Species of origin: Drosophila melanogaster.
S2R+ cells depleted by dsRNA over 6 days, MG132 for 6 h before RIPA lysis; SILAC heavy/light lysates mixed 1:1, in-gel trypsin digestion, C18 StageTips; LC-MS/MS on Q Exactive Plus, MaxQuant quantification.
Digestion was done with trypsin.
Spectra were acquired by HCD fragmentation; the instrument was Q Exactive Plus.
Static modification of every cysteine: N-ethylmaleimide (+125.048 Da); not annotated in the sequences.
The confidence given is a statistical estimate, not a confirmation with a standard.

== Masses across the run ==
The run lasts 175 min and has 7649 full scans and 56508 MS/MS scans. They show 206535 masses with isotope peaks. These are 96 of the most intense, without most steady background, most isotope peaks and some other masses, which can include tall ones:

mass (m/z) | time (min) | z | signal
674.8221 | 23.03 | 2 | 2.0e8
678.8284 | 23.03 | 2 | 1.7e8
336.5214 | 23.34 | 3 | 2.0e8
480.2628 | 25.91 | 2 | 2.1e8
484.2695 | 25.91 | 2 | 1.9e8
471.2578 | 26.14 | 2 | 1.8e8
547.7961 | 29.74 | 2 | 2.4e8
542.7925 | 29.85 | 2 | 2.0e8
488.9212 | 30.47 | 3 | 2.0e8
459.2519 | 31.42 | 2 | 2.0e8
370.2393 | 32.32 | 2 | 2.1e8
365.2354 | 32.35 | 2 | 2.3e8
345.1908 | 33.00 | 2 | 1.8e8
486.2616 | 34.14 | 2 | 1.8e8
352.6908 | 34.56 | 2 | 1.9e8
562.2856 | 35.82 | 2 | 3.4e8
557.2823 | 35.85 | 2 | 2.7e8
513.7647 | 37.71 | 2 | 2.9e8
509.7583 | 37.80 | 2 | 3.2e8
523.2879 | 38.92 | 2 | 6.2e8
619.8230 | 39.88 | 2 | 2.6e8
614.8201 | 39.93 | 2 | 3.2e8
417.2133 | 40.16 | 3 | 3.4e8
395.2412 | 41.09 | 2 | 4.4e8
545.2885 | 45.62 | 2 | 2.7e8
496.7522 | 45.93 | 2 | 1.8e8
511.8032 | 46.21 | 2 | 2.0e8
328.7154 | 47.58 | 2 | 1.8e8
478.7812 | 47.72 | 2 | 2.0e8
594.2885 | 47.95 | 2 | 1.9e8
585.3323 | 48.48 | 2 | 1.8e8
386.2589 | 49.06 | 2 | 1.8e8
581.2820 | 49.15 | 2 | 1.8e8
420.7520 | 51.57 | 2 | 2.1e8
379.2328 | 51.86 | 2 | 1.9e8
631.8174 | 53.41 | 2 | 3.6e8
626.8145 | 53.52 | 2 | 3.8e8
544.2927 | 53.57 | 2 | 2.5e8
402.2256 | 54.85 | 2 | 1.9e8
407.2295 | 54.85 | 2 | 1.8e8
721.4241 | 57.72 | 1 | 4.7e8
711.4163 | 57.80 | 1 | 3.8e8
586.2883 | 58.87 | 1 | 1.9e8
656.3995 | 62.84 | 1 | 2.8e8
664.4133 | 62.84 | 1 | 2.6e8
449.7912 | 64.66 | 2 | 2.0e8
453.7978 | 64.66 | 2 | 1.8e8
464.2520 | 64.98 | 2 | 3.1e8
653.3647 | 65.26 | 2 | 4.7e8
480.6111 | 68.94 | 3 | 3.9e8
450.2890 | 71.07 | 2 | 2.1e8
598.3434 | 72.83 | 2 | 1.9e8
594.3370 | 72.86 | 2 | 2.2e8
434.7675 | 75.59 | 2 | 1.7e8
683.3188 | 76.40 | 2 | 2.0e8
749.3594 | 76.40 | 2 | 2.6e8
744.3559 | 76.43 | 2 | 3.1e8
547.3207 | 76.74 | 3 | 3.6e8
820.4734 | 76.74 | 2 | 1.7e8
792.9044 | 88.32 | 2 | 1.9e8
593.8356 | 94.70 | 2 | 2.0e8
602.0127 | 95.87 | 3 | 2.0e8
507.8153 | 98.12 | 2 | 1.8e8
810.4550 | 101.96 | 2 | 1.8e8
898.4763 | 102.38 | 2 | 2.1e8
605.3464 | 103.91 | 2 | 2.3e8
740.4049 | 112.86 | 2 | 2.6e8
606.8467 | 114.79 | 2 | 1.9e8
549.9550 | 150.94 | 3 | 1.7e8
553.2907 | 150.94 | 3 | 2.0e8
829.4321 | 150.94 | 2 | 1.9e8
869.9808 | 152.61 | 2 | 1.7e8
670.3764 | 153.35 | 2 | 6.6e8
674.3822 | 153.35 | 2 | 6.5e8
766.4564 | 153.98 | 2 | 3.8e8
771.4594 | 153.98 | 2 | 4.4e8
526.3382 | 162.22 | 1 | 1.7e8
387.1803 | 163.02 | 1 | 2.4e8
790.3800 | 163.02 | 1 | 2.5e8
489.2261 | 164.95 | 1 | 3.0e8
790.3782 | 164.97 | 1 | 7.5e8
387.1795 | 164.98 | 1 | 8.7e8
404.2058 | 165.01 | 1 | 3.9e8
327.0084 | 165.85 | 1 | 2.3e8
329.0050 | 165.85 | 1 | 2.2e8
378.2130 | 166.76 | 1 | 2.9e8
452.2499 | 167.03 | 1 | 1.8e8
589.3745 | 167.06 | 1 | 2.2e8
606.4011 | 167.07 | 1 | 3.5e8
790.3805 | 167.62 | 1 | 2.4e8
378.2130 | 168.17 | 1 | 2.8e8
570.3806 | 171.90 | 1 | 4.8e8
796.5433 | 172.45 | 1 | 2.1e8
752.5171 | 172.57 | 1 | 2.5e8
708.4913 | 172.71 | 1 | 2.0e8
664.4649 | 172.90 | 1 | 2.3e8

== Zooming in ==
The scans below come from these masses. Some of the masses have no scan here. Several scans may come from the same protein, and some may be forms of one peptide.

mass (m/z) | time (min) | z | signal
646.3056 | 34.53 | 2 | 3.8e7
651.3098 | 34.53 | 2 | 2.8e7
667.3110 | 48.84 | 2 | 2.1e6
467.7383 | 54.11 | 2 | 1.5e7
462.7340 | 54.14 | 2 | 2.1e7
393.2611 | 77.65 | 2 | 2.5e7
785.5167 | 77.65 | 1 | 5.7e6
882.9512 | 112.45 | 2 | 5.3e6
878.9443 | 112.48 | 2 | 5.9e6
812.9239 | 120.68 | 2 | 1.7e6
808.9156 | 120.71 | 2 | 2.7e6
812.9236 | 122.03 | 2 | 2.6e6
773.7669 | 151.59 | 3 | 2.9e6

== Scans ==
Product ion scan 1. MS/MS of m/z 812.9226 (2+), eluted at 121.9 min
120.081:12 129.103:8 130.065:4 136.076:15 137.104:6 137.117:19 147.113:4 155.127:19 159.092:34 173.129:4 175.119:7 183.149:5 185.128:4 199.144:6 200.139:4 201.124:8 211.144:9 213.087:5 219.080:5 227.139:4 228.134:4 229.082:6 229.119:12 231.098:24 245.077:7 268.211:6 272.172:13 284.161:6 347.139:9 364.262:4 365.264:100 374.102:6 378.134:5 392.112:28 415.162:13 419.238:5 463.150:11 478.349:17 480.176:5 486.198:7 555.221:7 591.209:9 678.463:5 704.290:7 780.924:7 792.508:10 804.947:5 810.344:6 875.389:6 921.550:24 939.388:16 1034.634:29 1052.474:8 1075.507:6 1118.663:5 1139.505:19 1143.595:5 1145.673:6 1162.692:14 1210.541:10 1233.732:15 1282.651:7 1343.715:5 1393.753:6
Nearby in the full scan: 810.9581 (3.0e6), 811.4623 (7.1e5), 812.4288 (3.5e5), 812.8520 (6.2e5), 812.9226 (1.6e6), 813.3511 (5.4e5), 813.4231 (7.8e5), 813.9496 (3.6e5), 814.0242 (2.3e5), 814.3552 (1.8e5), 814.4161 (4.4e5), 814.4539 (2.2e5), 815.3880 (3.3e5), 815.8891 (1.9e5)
Interpretation: DEM[Oxidation]AQLENSLLPLK[Label:13C(6)15N(2)]
Confidence: 0.99
Other contenders: none in contention
Annotated peaks:
mz,ion
137.117,y1-H2O
155.127,y1
173.129,internal SL-CO
183.149,internal LP-CO
201.124,internal SL
211.144,internal LP
219.080,internal M[Oxidation]A
245.077,b2
268.211,y2
347.139,internal M[Oxidation]AQ
365.264,y3
374.102,b3-H2O
392.112,b3
463.150,b4
478.349,y4
591.209,b5
678.463,y6
704.290,b6
780.924,precursor-CH4SO²⁺
792.508,y7
921.550,y8
1034.634,y9
1145.673,y10-NH3
1162.692,y10
1233.732,y11

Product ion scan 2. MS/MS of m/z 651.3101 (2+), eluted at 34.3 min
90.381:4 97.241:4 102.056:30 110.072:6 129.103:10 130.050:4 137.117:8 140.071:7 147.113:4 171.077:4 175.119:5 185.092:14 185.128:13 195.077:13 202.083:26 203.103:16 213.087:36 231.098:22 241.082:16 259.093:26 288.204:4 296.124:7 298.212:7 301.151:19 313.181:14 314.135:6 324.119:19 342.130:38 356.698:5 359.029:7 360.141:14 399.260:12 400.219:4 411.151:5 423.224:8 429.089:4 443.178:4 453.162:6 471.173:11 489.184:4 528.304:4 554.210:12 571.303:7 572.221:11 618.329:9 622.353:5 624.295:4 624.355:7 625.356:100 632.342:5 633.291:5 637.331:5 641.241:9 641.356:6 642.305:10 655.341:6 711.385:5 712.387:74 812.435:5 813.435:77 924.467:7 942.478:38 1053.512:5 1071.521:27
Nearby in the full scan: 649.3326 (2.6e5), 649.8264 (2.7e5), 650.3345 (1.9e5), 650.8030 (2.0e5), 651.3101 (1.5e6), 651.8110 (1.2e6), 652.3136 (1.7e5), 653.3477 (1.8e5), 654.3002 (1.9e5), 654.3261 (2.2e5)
Interpretation: ETEETSPETLR[Label:13C(6)15N(4)]
Confidence: 0.99
Other contenders: none in contention
Annotated peaks:
mz,ion
102.056,a1
185.092,internal SP
185.128,y1
203.103,a2
213.087,b2-H2O
231.098,b2
241.082,internal EE-H2O
259.093,internal EE
296.124,internal SPE-H2O
298.212,y2
313.181,y5²⁺
314.135,internal SPE
342.130,b3-H2O
356.698,y6²⁺
360.141,b3
399.260,y3
471.173,b4-H2O
489.184,b4
528.304,y4
572.221,b5-H2O
625.356,y5
642.305,precursor-H2O²⁺
712.387,y6
813.435,y7
924.467,y8-H2O
942.478,y8
1053.512,y9-H2O
1071.521,y9

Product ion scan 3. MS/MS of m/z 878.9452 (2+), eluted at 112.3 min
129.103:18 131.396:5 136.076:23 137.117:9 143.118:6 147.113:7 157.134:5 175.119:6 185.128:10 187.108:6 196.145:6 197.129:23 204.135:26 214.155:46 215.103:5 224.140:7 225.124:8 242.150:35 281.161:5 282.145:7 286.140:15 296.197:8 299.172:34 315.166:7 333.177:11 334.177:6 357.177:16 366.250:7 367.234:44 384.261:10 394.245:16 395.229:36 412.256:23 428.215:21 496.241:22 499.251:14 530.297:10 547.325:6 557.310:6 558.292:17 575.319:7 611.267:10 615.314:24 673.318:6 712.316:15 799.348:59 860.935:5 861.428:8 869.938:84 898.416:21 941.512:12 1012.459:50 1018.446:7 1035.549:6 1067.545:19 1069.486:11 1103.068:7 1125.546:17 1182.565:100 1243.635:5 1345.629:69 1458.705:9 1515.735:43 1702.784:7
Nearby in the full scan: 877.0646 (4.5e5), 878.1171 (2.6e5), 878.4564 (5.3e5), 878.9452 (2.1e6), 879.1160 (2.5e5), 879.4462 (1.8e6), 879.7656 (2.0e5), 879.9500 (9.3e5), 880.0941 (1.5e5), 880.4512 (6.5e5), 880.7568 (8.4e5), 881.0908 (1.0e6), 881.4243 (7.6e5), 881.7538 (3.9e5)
Interpretation: QLGLYGLNVSTDYEGK
Confidence: 0.99
Other contenders: none in contention
Annotated peaks:
mz,ion
129.103,y1-H2O
136.076,imm. Y
147.113,y1
187.108,y2-NH3
204.135,y2
214.155,a2
224.140,b2-H2O
225.124,b2-NH3
242.150,b2
281.161,b3-H2O
282.145,b3-NH3
299.172,b3
315.166,y3-H2O
333.177,y3
334.177,internal GLY
384.261,a4
394.245,b4-H2O
395.229,b4-NH3
412.256,b4
496.241,y4
547.325,a5
557.310,b5-H2O
558.292,b5-NH3
575.319,b5
611.267,y5
615.314,b6-NH3
673.318,y12²⁺
712.316,y6
799.348,y7
869.938,precursor-H2O²⁺
898.416,y8
941.512,b9-NH3
1012.459,y9
1125.546,y10
1182.565,y11
1243.635,b12-H2O
1345.629,y12
1458.705,y13
1515.735,y14

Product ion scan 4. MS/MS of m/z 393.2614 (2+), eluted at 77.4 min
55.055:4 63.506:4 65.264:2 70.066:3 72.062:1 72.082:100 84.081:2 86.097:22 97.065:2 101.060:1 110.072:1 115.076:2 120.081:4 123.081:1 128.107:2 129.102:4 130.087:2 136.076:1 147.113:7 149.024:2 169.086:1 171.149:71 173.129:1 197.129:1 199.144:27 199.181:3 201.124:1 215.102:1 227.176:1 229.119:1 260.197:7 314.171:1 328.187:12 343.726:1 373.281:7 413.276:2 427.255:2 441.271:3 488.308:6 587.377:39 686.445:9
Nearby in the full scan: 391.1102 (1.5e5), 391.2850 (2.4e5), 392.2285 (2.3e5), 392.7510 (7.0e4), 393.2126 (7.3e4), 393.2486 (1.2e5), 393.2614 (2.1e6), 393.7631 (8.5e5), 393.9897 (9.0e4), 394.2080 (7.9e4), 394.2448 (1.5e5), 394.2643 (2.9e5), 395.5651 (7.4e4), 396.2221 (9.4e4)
Interpretation: VVVDLLK
Confidence: 0.95
Other contenders: none in contention
Annotated peaks:
mz,ion
72.082,imm. V
84.081,imm. K-NH3
86.097,imm. L/I
129.102,y1-H2O
130.087,y1-NH3
147.113,y1
171.149,a2
199.144,b2
199.181,internal LL-CO
201.124,internal DL-CO
215.102,internal VD
227.176,internal LL
229.119,internal DL
260.197,y2
314.171,internal VVD
328.187,internal VDL
343.726,y6²⁺
373.281,y3
427.255,internal VVDL
441.271,internal VDLL
488.308,y4
587.377,y5
686.445,y6

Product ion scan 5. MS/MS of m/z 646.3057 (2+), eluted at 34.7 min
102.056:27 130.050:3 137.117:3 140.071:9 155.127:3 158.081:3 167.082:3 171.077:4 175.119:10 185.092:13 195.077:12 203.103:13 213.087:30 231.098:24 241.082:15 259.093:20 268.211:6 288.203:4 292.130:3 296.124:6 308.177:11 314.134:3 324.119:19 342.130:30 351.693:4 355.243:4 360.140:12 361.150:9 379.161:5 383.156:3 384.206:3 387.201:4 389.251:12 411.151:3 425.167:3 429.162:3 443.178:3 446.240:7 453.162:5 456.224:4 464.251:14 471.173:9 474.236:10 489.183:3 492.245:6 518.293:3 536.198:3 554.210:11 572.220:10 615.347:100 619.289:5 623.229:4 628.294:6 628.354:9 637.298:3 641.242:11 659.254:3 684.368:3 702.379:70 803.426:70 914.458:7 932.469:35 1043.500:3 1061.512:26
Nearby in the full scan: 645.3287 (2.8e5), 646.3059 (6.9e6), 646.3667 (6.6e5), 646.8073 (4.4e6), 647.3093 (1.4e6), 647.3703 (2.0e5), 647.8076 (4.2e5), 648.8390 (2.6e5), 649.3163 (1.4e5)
Relative to scan 2, the neutral mass is about 10.01 Da lighter. The peaks in common include scan 2's b2, b3 and b4. Moved by the same mass: scan 2's y1 to 175.119, y2 to 288.203, y3 to 389.251, y4 to 518.293, y5 to 615.347.
Interpretation: ETEETSPETLR
Confidence: 0.99
Other contenders: none in contention
Annotated peaks:
mz,ion
102.056,a1
167.082,internal SP-H2O
175.119,y1
185.092,internal SP
203.103,a2
213.087,b2-H2O
231.098,b2
241.082,internal EE-H2O
259.093,internal EE
288.203,y2
296.124,internal SPE-H2O
308.177,y5²⁺
314.134,internal SPE
342.130,b3-H2O
351.693,y6²⁺
360.140,b3
389.251,y3
471.173,b4-H2O
489.183,b4
518.293,y4
572.220,b5-H2O
615.347,y5
637.298,precursor-H2O²⁺
659.254,b6-H2O
684.368,y6-H2O
702.379,y6
803.426,y7
914.458,y8-H2O
932.469,y8
1043.500,y9-H2O
1061.512,y9

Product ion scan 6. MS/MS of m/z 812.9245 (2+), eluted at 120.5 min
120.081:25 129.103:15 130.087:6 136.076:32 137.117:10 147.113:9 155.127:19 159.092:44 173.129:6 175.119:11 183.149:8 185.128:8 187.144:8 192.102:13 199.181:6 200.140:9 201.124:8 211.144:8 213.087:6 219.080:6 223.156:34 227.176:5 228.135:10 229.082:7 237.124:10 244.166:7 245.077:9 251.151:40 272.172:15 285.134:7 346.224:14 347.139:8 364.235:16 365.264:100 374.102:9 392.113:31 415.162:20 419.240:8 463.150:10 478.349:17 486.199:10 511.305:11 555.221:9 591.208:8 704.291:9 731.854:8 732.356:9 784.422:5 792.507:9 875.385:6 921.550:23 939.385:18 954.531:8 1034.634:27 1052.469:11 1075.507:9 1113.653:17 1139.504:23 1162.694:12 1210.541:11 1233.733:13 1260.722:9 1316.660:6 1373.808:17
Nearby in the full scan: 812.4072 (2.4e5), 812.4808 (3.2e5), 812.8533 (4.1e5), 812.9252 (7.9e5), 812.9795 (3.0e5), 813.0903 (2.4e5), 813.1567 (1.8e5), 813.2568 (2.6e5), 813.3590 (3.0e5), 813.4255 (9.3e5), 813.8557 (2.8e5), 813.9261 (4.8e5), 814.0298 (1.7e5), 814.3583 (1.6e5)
Same precursor as scan 1. Shared peaks include that scan's y1, y3, y4, y7, y8, y9, y10 and y11.
Interpretation: DEM[Oxidation]AQLENSLLPLK[Label:13C(6)15N(2)]
Confidence: 0.99
Other contenders: none in contention
Annotated peaks:
mz,ion
137.117,y1-H2O
155.127,y1
245.077,b2
347.139,internal M[Oxidation]AQ
365.264,y3
374.102,b3-H2O
392.113,b3
463.150,b4
478.349,y4
591.208,b5
704.291,b6
792.507,y7
921.550,y8
1034.634,y9
1162.694,y10
1233.733,y11

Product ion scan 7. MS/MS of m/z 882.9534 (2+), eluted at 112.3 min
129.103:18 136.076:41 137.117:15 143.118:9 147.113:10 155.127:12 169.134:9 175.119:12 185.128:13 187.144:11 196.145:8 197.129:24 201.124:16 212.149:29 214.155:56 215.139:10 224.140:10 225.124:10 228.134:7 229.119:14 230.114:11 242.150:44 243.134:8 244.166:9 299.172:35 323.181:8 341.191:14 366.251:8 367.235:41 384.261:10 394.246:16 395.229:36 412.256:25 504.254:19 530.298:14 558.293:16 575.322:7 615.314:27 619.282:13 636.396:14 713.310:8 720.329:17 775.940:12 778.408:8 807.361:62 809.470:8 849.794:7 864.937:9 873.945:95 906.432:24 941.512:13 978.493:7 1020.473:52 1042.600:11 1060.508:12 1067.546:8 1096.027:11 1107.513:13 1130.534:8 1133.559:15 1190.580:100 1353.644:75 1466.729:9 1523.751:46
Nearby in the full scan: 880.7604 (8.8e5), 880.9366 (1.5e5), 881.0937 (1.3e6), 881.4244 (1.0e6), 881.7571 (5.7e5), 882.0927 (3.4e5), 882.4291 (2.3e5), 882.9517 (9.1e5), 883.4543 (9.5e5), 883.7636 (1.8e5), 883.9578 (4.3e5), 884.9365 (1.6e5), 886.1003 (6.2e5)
Compared with scan 3, the neutral mass is about 8.02 Da heavier. Shared peaks include that scan's b2, b3, b4 and b5. Shifted by that mass: scan 3's y1 to 155.127, y2 to 212.149, y3 to 341.191, y4 to 504.254, y5 to 619.282.
Interpretation: QLGLYGLNVSTDYEGK[Label:13C(6)15N(2)]
Confidence: 0.99
Other contenders: none in contention
Annotated peaks:
mz,ion
136.076,imm. Y
137.117,y1-H2O
155.127,y1
212.149,y2
214.155,a2
224.140,b2-H2O
225.124,b2-NH3
228.134,internal LN
242.150,b2
299.172,b3
323.181,y3-H2O
341.191,y3
384.261,a4
394.246,b4-H2O
395.229,b4-NH3
412.256,b4
504.254,y4
558.293,b5-NH3
575.322,b5
615.314,b6-NH3
619.282,y5
720.329,y6
807.361,y7
873.945,precursor-H2O²⁺
906.432,y8
941.512,b9-NH3
1020.473,y9
1133.559,y10
1190.580,y11
1353.644,y12
1466.729,y13
1523.751,y14

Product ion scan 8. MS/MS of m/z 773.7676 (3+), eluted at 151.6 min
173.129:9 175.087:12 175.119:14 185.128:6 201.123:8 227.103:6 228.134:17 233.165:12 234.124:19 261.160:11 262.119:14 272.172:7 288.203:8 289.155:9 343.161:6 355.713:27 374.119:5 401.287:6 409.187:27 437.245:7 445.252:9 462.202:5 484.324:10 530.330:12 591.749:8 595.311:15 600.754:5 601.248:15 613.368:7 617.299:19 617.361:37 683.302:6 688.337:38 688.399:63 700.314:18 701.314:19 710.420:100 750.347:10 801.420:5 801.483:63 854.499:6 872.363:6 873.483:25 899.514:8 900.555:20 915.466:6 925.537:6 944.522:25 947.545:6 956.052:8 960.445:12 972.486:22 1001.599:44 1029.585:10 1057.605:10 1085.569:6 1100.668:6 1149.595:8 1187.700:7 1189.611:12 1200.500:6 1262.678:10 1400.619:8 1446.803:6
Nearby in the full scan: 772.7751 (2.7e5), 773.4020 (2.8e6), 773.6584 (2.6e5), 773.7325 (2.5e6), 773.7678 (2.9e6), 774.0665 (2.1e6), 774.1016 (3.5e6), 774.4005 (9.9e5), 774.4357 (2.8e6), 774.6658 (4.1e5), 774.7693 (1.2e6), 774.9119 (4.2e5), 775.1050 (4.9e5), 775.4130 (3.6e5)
Interpretation: NFFIGVVDKELLAYPEVIPR
Confidence: 0.99
Other contenders: none in contention
Annotated peaks:
mz,ion
175.119,y1
234.124,a2
262.119,b2
272.172,y2
355.713,y6²⁺
409.187,b3
437.245,y7²⁺
484.324,y4
613.368,y5
710.420,y6
873.483,y7
899.514,y16²⁺
944.522,y8
947.545,y17-NH3²⁺
956.052,y17²⁺
1029.585,y18²⁺
1057.605,y9
1149.595,b10
1262.678,b11
1446.803,b13

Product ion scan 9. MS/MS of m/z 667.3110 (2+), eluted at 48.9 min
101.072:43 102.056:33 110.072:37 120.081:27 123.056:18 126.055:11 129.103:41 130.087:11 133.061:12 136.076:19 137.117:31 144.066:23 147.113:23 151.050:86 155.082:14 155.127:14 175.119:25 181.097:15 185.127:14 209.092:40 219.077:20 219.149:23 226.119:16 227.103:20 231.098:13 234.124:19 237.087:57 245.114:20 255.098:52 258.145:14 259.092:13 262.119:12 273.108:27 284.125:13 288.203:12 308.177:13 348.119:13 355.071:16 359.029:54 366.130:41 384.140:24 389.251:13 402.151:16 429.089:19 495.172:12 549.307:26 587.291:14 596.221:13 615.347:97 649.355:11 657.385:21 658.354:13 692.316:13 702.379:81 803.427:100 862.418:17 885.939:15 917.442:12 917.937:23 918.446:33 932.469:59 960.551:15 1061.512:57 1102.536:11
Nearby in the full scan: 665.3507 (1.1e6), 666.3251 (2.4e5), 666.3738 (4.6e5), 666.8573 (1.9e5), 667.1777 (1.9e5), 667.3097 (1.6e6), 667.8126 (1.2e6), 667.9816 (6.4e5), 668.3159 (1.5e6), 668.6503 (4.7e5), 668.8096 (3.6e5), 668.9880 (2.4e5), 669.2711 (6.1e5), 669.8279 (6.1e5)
Against scan 5, this peptide measures about 42.01 Da heavier. Shared peaks include that scan's y2, y3, y5, y5²⁺, y6, y7, y8 and y9. Shifted by that mass: scan 5's b2 to 273.108, b3 to 402.151.
Interpretation: [Acetyl]-ETEETSPETLR
Confidence: 0.85
Other contenders: none in contention
Annotated peaks:
mz,ion
102.056,imm. E
144.066,a1
175.119,y1
245.114,a2
255.098,b2-H2O
273.108,b2
288.203,y2
308.177,y5²⁺
384.140,b3-H2O
389.251,y3
402.151,b3
615.347,y5
702.379,y6
803.427,y7
932.469,y8
1061.512,y9

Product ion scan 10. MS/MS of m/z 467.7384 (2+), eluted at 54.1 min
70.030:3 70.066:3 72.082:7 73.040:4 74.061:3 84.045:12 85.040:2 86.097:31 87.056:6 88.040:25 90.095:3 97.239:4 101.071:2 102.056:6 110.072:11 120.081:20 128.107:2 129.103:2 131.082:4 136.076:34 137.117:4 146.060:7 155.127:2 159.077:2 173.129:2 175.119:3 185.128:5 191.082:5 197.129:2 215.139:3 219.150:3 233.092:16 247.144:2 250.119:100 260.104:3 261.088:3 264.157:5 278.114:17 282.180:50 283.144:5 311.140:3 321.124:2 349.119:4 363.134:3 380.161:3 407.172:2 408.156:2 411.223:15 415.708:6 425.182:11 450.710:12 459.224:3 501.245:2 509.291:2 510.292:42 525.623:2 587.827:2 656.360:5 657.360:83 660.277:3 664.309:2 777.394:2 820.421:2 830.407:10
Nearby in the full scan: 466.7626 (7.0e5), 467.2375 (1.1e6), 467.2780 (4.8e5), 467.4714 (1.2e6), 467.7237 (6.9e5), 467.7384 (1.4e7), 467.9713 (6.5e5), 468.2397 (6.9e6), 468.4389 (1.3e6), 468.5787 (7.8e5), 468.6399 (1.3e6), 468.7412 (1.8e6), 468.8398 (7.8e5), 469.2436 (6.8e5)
Interpretation: NYFVEPR[Label:13C(6)15N(4)]
Confidence: 0.99
Other contenders: none in contention
Annotated peaks:
mz,ion
70.066,imm. P
72.082,imm. V
84.045,imm. E-H2O
87.056,a1
102.056,imm. E
120.081,imm. F
136.076,imm. Y
185.128,y1
219.150,internal FV-CO
247.144,internal FV
250.119,a2
260.104,b2-H2O
261.088,b2-NH3
278.114,b2
282.180,y2
283.144,internal YF-CO
311.140,internal YF
407.172,b3-H2O
408.156,b3-NH3
411.223,y3
425.182,b3
459.224,precursor-NH3²⁺
510.292,y4
657.360,y5
820.421,y6

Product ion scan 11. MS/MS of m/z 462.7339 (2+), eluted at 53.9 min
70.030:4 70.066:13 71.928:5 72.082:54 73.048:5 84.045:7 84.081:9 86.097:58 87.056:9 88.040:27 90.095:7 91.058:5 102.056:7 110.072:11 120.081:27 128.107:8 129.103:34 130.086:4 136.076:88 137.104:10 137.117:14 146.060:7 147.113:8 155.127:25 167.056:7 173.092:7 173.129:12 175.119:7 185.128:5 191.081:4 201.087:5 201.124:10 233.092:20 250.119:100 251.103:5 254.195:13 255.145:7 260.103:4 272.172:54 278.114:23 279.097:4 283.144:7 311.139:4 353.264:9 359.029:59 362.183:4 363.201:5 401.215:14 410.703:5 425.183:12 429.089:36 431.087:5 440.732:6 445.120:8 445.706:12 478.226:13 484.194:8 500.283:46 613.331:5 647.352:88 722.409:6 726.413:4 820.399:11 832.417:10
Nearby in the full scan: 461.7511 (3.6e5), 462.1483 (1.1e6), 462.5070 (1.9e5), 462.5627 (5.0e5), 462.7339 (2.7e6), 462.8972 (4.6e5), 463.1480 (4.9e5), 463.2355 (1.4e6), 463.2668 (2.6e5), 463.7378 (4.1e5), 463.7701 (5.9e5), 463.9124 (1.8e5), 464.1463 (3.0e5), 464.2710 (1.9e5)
Against scan 10, the neutral mass is about 10.01 Da lighter. Recurring here: that scan's b2 and b3. Moved by the same mass: scan 10's y1 to 175.119, y2 to 272.172, y3 to 401.215, y4 to 500.283, y5 to 647.352.
Interpretation: NYFVEPR
Confidence: 0.99
Other contenders: none in contention
Annotated peaks:
mz,ion
70.066,imm. P
72.082,imm. V
84.045,imm. E-H2O
87.056,a1
102.056,imm. E
120.081,imm. F
136.076,imm. Y
175.119,y1
250.119,a2
255.145,y2-NH3
260.103,b2-H2O
272.172,y2
278.114,b2
283.144,internal YF-CO
311.139,internal YF
401.215,y3
425.183,b3
500.283,y4
647.352,y5

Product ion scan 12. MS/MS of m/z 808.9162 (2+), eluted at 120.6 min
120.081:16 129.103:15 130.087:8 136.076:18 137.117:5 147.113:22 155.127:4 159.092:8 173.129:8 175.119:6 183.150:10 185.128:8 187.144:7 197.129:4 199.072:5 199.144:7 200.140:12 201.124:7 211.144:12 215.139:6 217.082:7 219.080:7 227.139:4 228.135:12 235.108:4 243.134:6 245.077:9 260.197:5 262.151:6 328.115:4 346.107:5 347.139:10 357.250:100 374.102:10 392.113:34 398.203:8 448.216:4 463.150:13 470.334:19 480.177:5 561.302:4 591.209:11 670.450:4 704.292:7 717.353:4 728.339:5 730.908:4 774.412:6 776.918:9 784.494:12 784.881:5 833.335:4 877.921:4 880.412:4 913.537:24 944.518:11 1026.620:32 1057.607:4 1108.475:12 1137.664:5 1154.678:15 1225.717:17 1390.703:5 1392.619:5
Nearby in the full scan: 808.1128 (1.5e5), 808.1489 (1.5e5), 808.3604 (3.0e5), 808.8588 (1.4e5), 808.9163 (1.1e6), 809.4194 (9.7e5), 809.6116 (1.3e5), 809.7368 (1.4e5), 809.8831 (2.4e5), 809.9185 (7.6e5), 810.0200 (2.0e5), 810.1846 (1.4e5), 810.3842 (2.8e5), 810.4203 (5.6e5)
Relative to scan 1, this peptide measures about 8.01 Da lighter. Shared peaks include scan 1's b2, b3, b4, b5 and b6. Shifted by that mass: scan 1's y1 to 147.113, y2 to 260.197, y3 to 357.250, y4 to 470.334, y6 to 670.450.
Interpretation: DEM[Oxidation]AQLENSLLPLK
Confidence: 0.99
Other contenders: none in contention
Annotated peaks:
mz,ion
129.103,y1-H2O
130.087,y1-NH3
147.113,y1
173.129,internal SL-CO
183.150,internal LP-CO
201.124,internal SL
211.144,internal LP
215.139,internal LE-CO
217.082,a2
219.080,internal M[Oxidation]A
243.134,internal LE
245.077,b2
260.197,y2
328.115,b3-CH4SO
347.139,internal M[Oxidation]AQ
357.250,y3
374.102,b3-H2O
392.113,b3
463.150,b4
470.334,y4
591.209,b5
670.450,y6
704.292,b6
776.918,precursor-CH4SO²⁺
784.494,y7
833.335,b7
913.537,y8
1026.620,y9
1154.678,y10
1225.717,y11

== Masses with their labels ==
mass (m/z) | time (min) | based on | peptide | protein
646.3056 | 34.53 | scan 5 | ETEETSPETLR | Egm
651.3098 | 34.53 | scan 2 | ETEETSPETLR[Label:13C(6)15N(4)] | Egm
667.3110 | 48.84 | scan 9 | [Acetyl]-ETEETSPETLR | Egm
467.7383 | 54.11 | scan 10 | NYFVEPR[Label:13C(6)15N(4)] | Egm
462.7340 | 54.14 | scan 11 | NYFVEPR | Egm
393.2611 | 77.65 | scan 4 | VVVDLLK | Egm
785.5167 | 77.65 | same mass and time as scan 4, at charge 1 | VVVDLLK | Egm
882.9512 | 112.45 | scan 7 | QLGLYGLNVSTDYEGK[Label:13C(6)15N(2)] | Egm
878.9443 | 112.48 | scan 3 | QLGLYGLNVSTDYEGK | Egm
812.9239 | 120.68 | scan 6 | DEM[Oxidation]AQLENSLLPLK[Label:13C(6)15N(2)] | Egm
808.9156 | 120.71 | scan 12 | DEM[Oxidation]AQLENSLLPLK | Egm
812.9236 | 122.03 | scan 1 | DEM[Oxidation]AQLENSLLPLK[Label:13C(6)15N(2)] | Egm
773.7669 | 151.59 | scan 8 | NFFIGVVDKELLAYPEVIPR | Egm

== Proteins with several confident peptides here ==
- Scans 1, 2, 3, 4, 5, 6, 7, 8, 9, 10, 11 and 12: 6 peptides of Complex I assembly factor Egm, mitochondrial (Egm, Q5U117). These scans cover residues 72-139 and 168-174 of its 639 residues.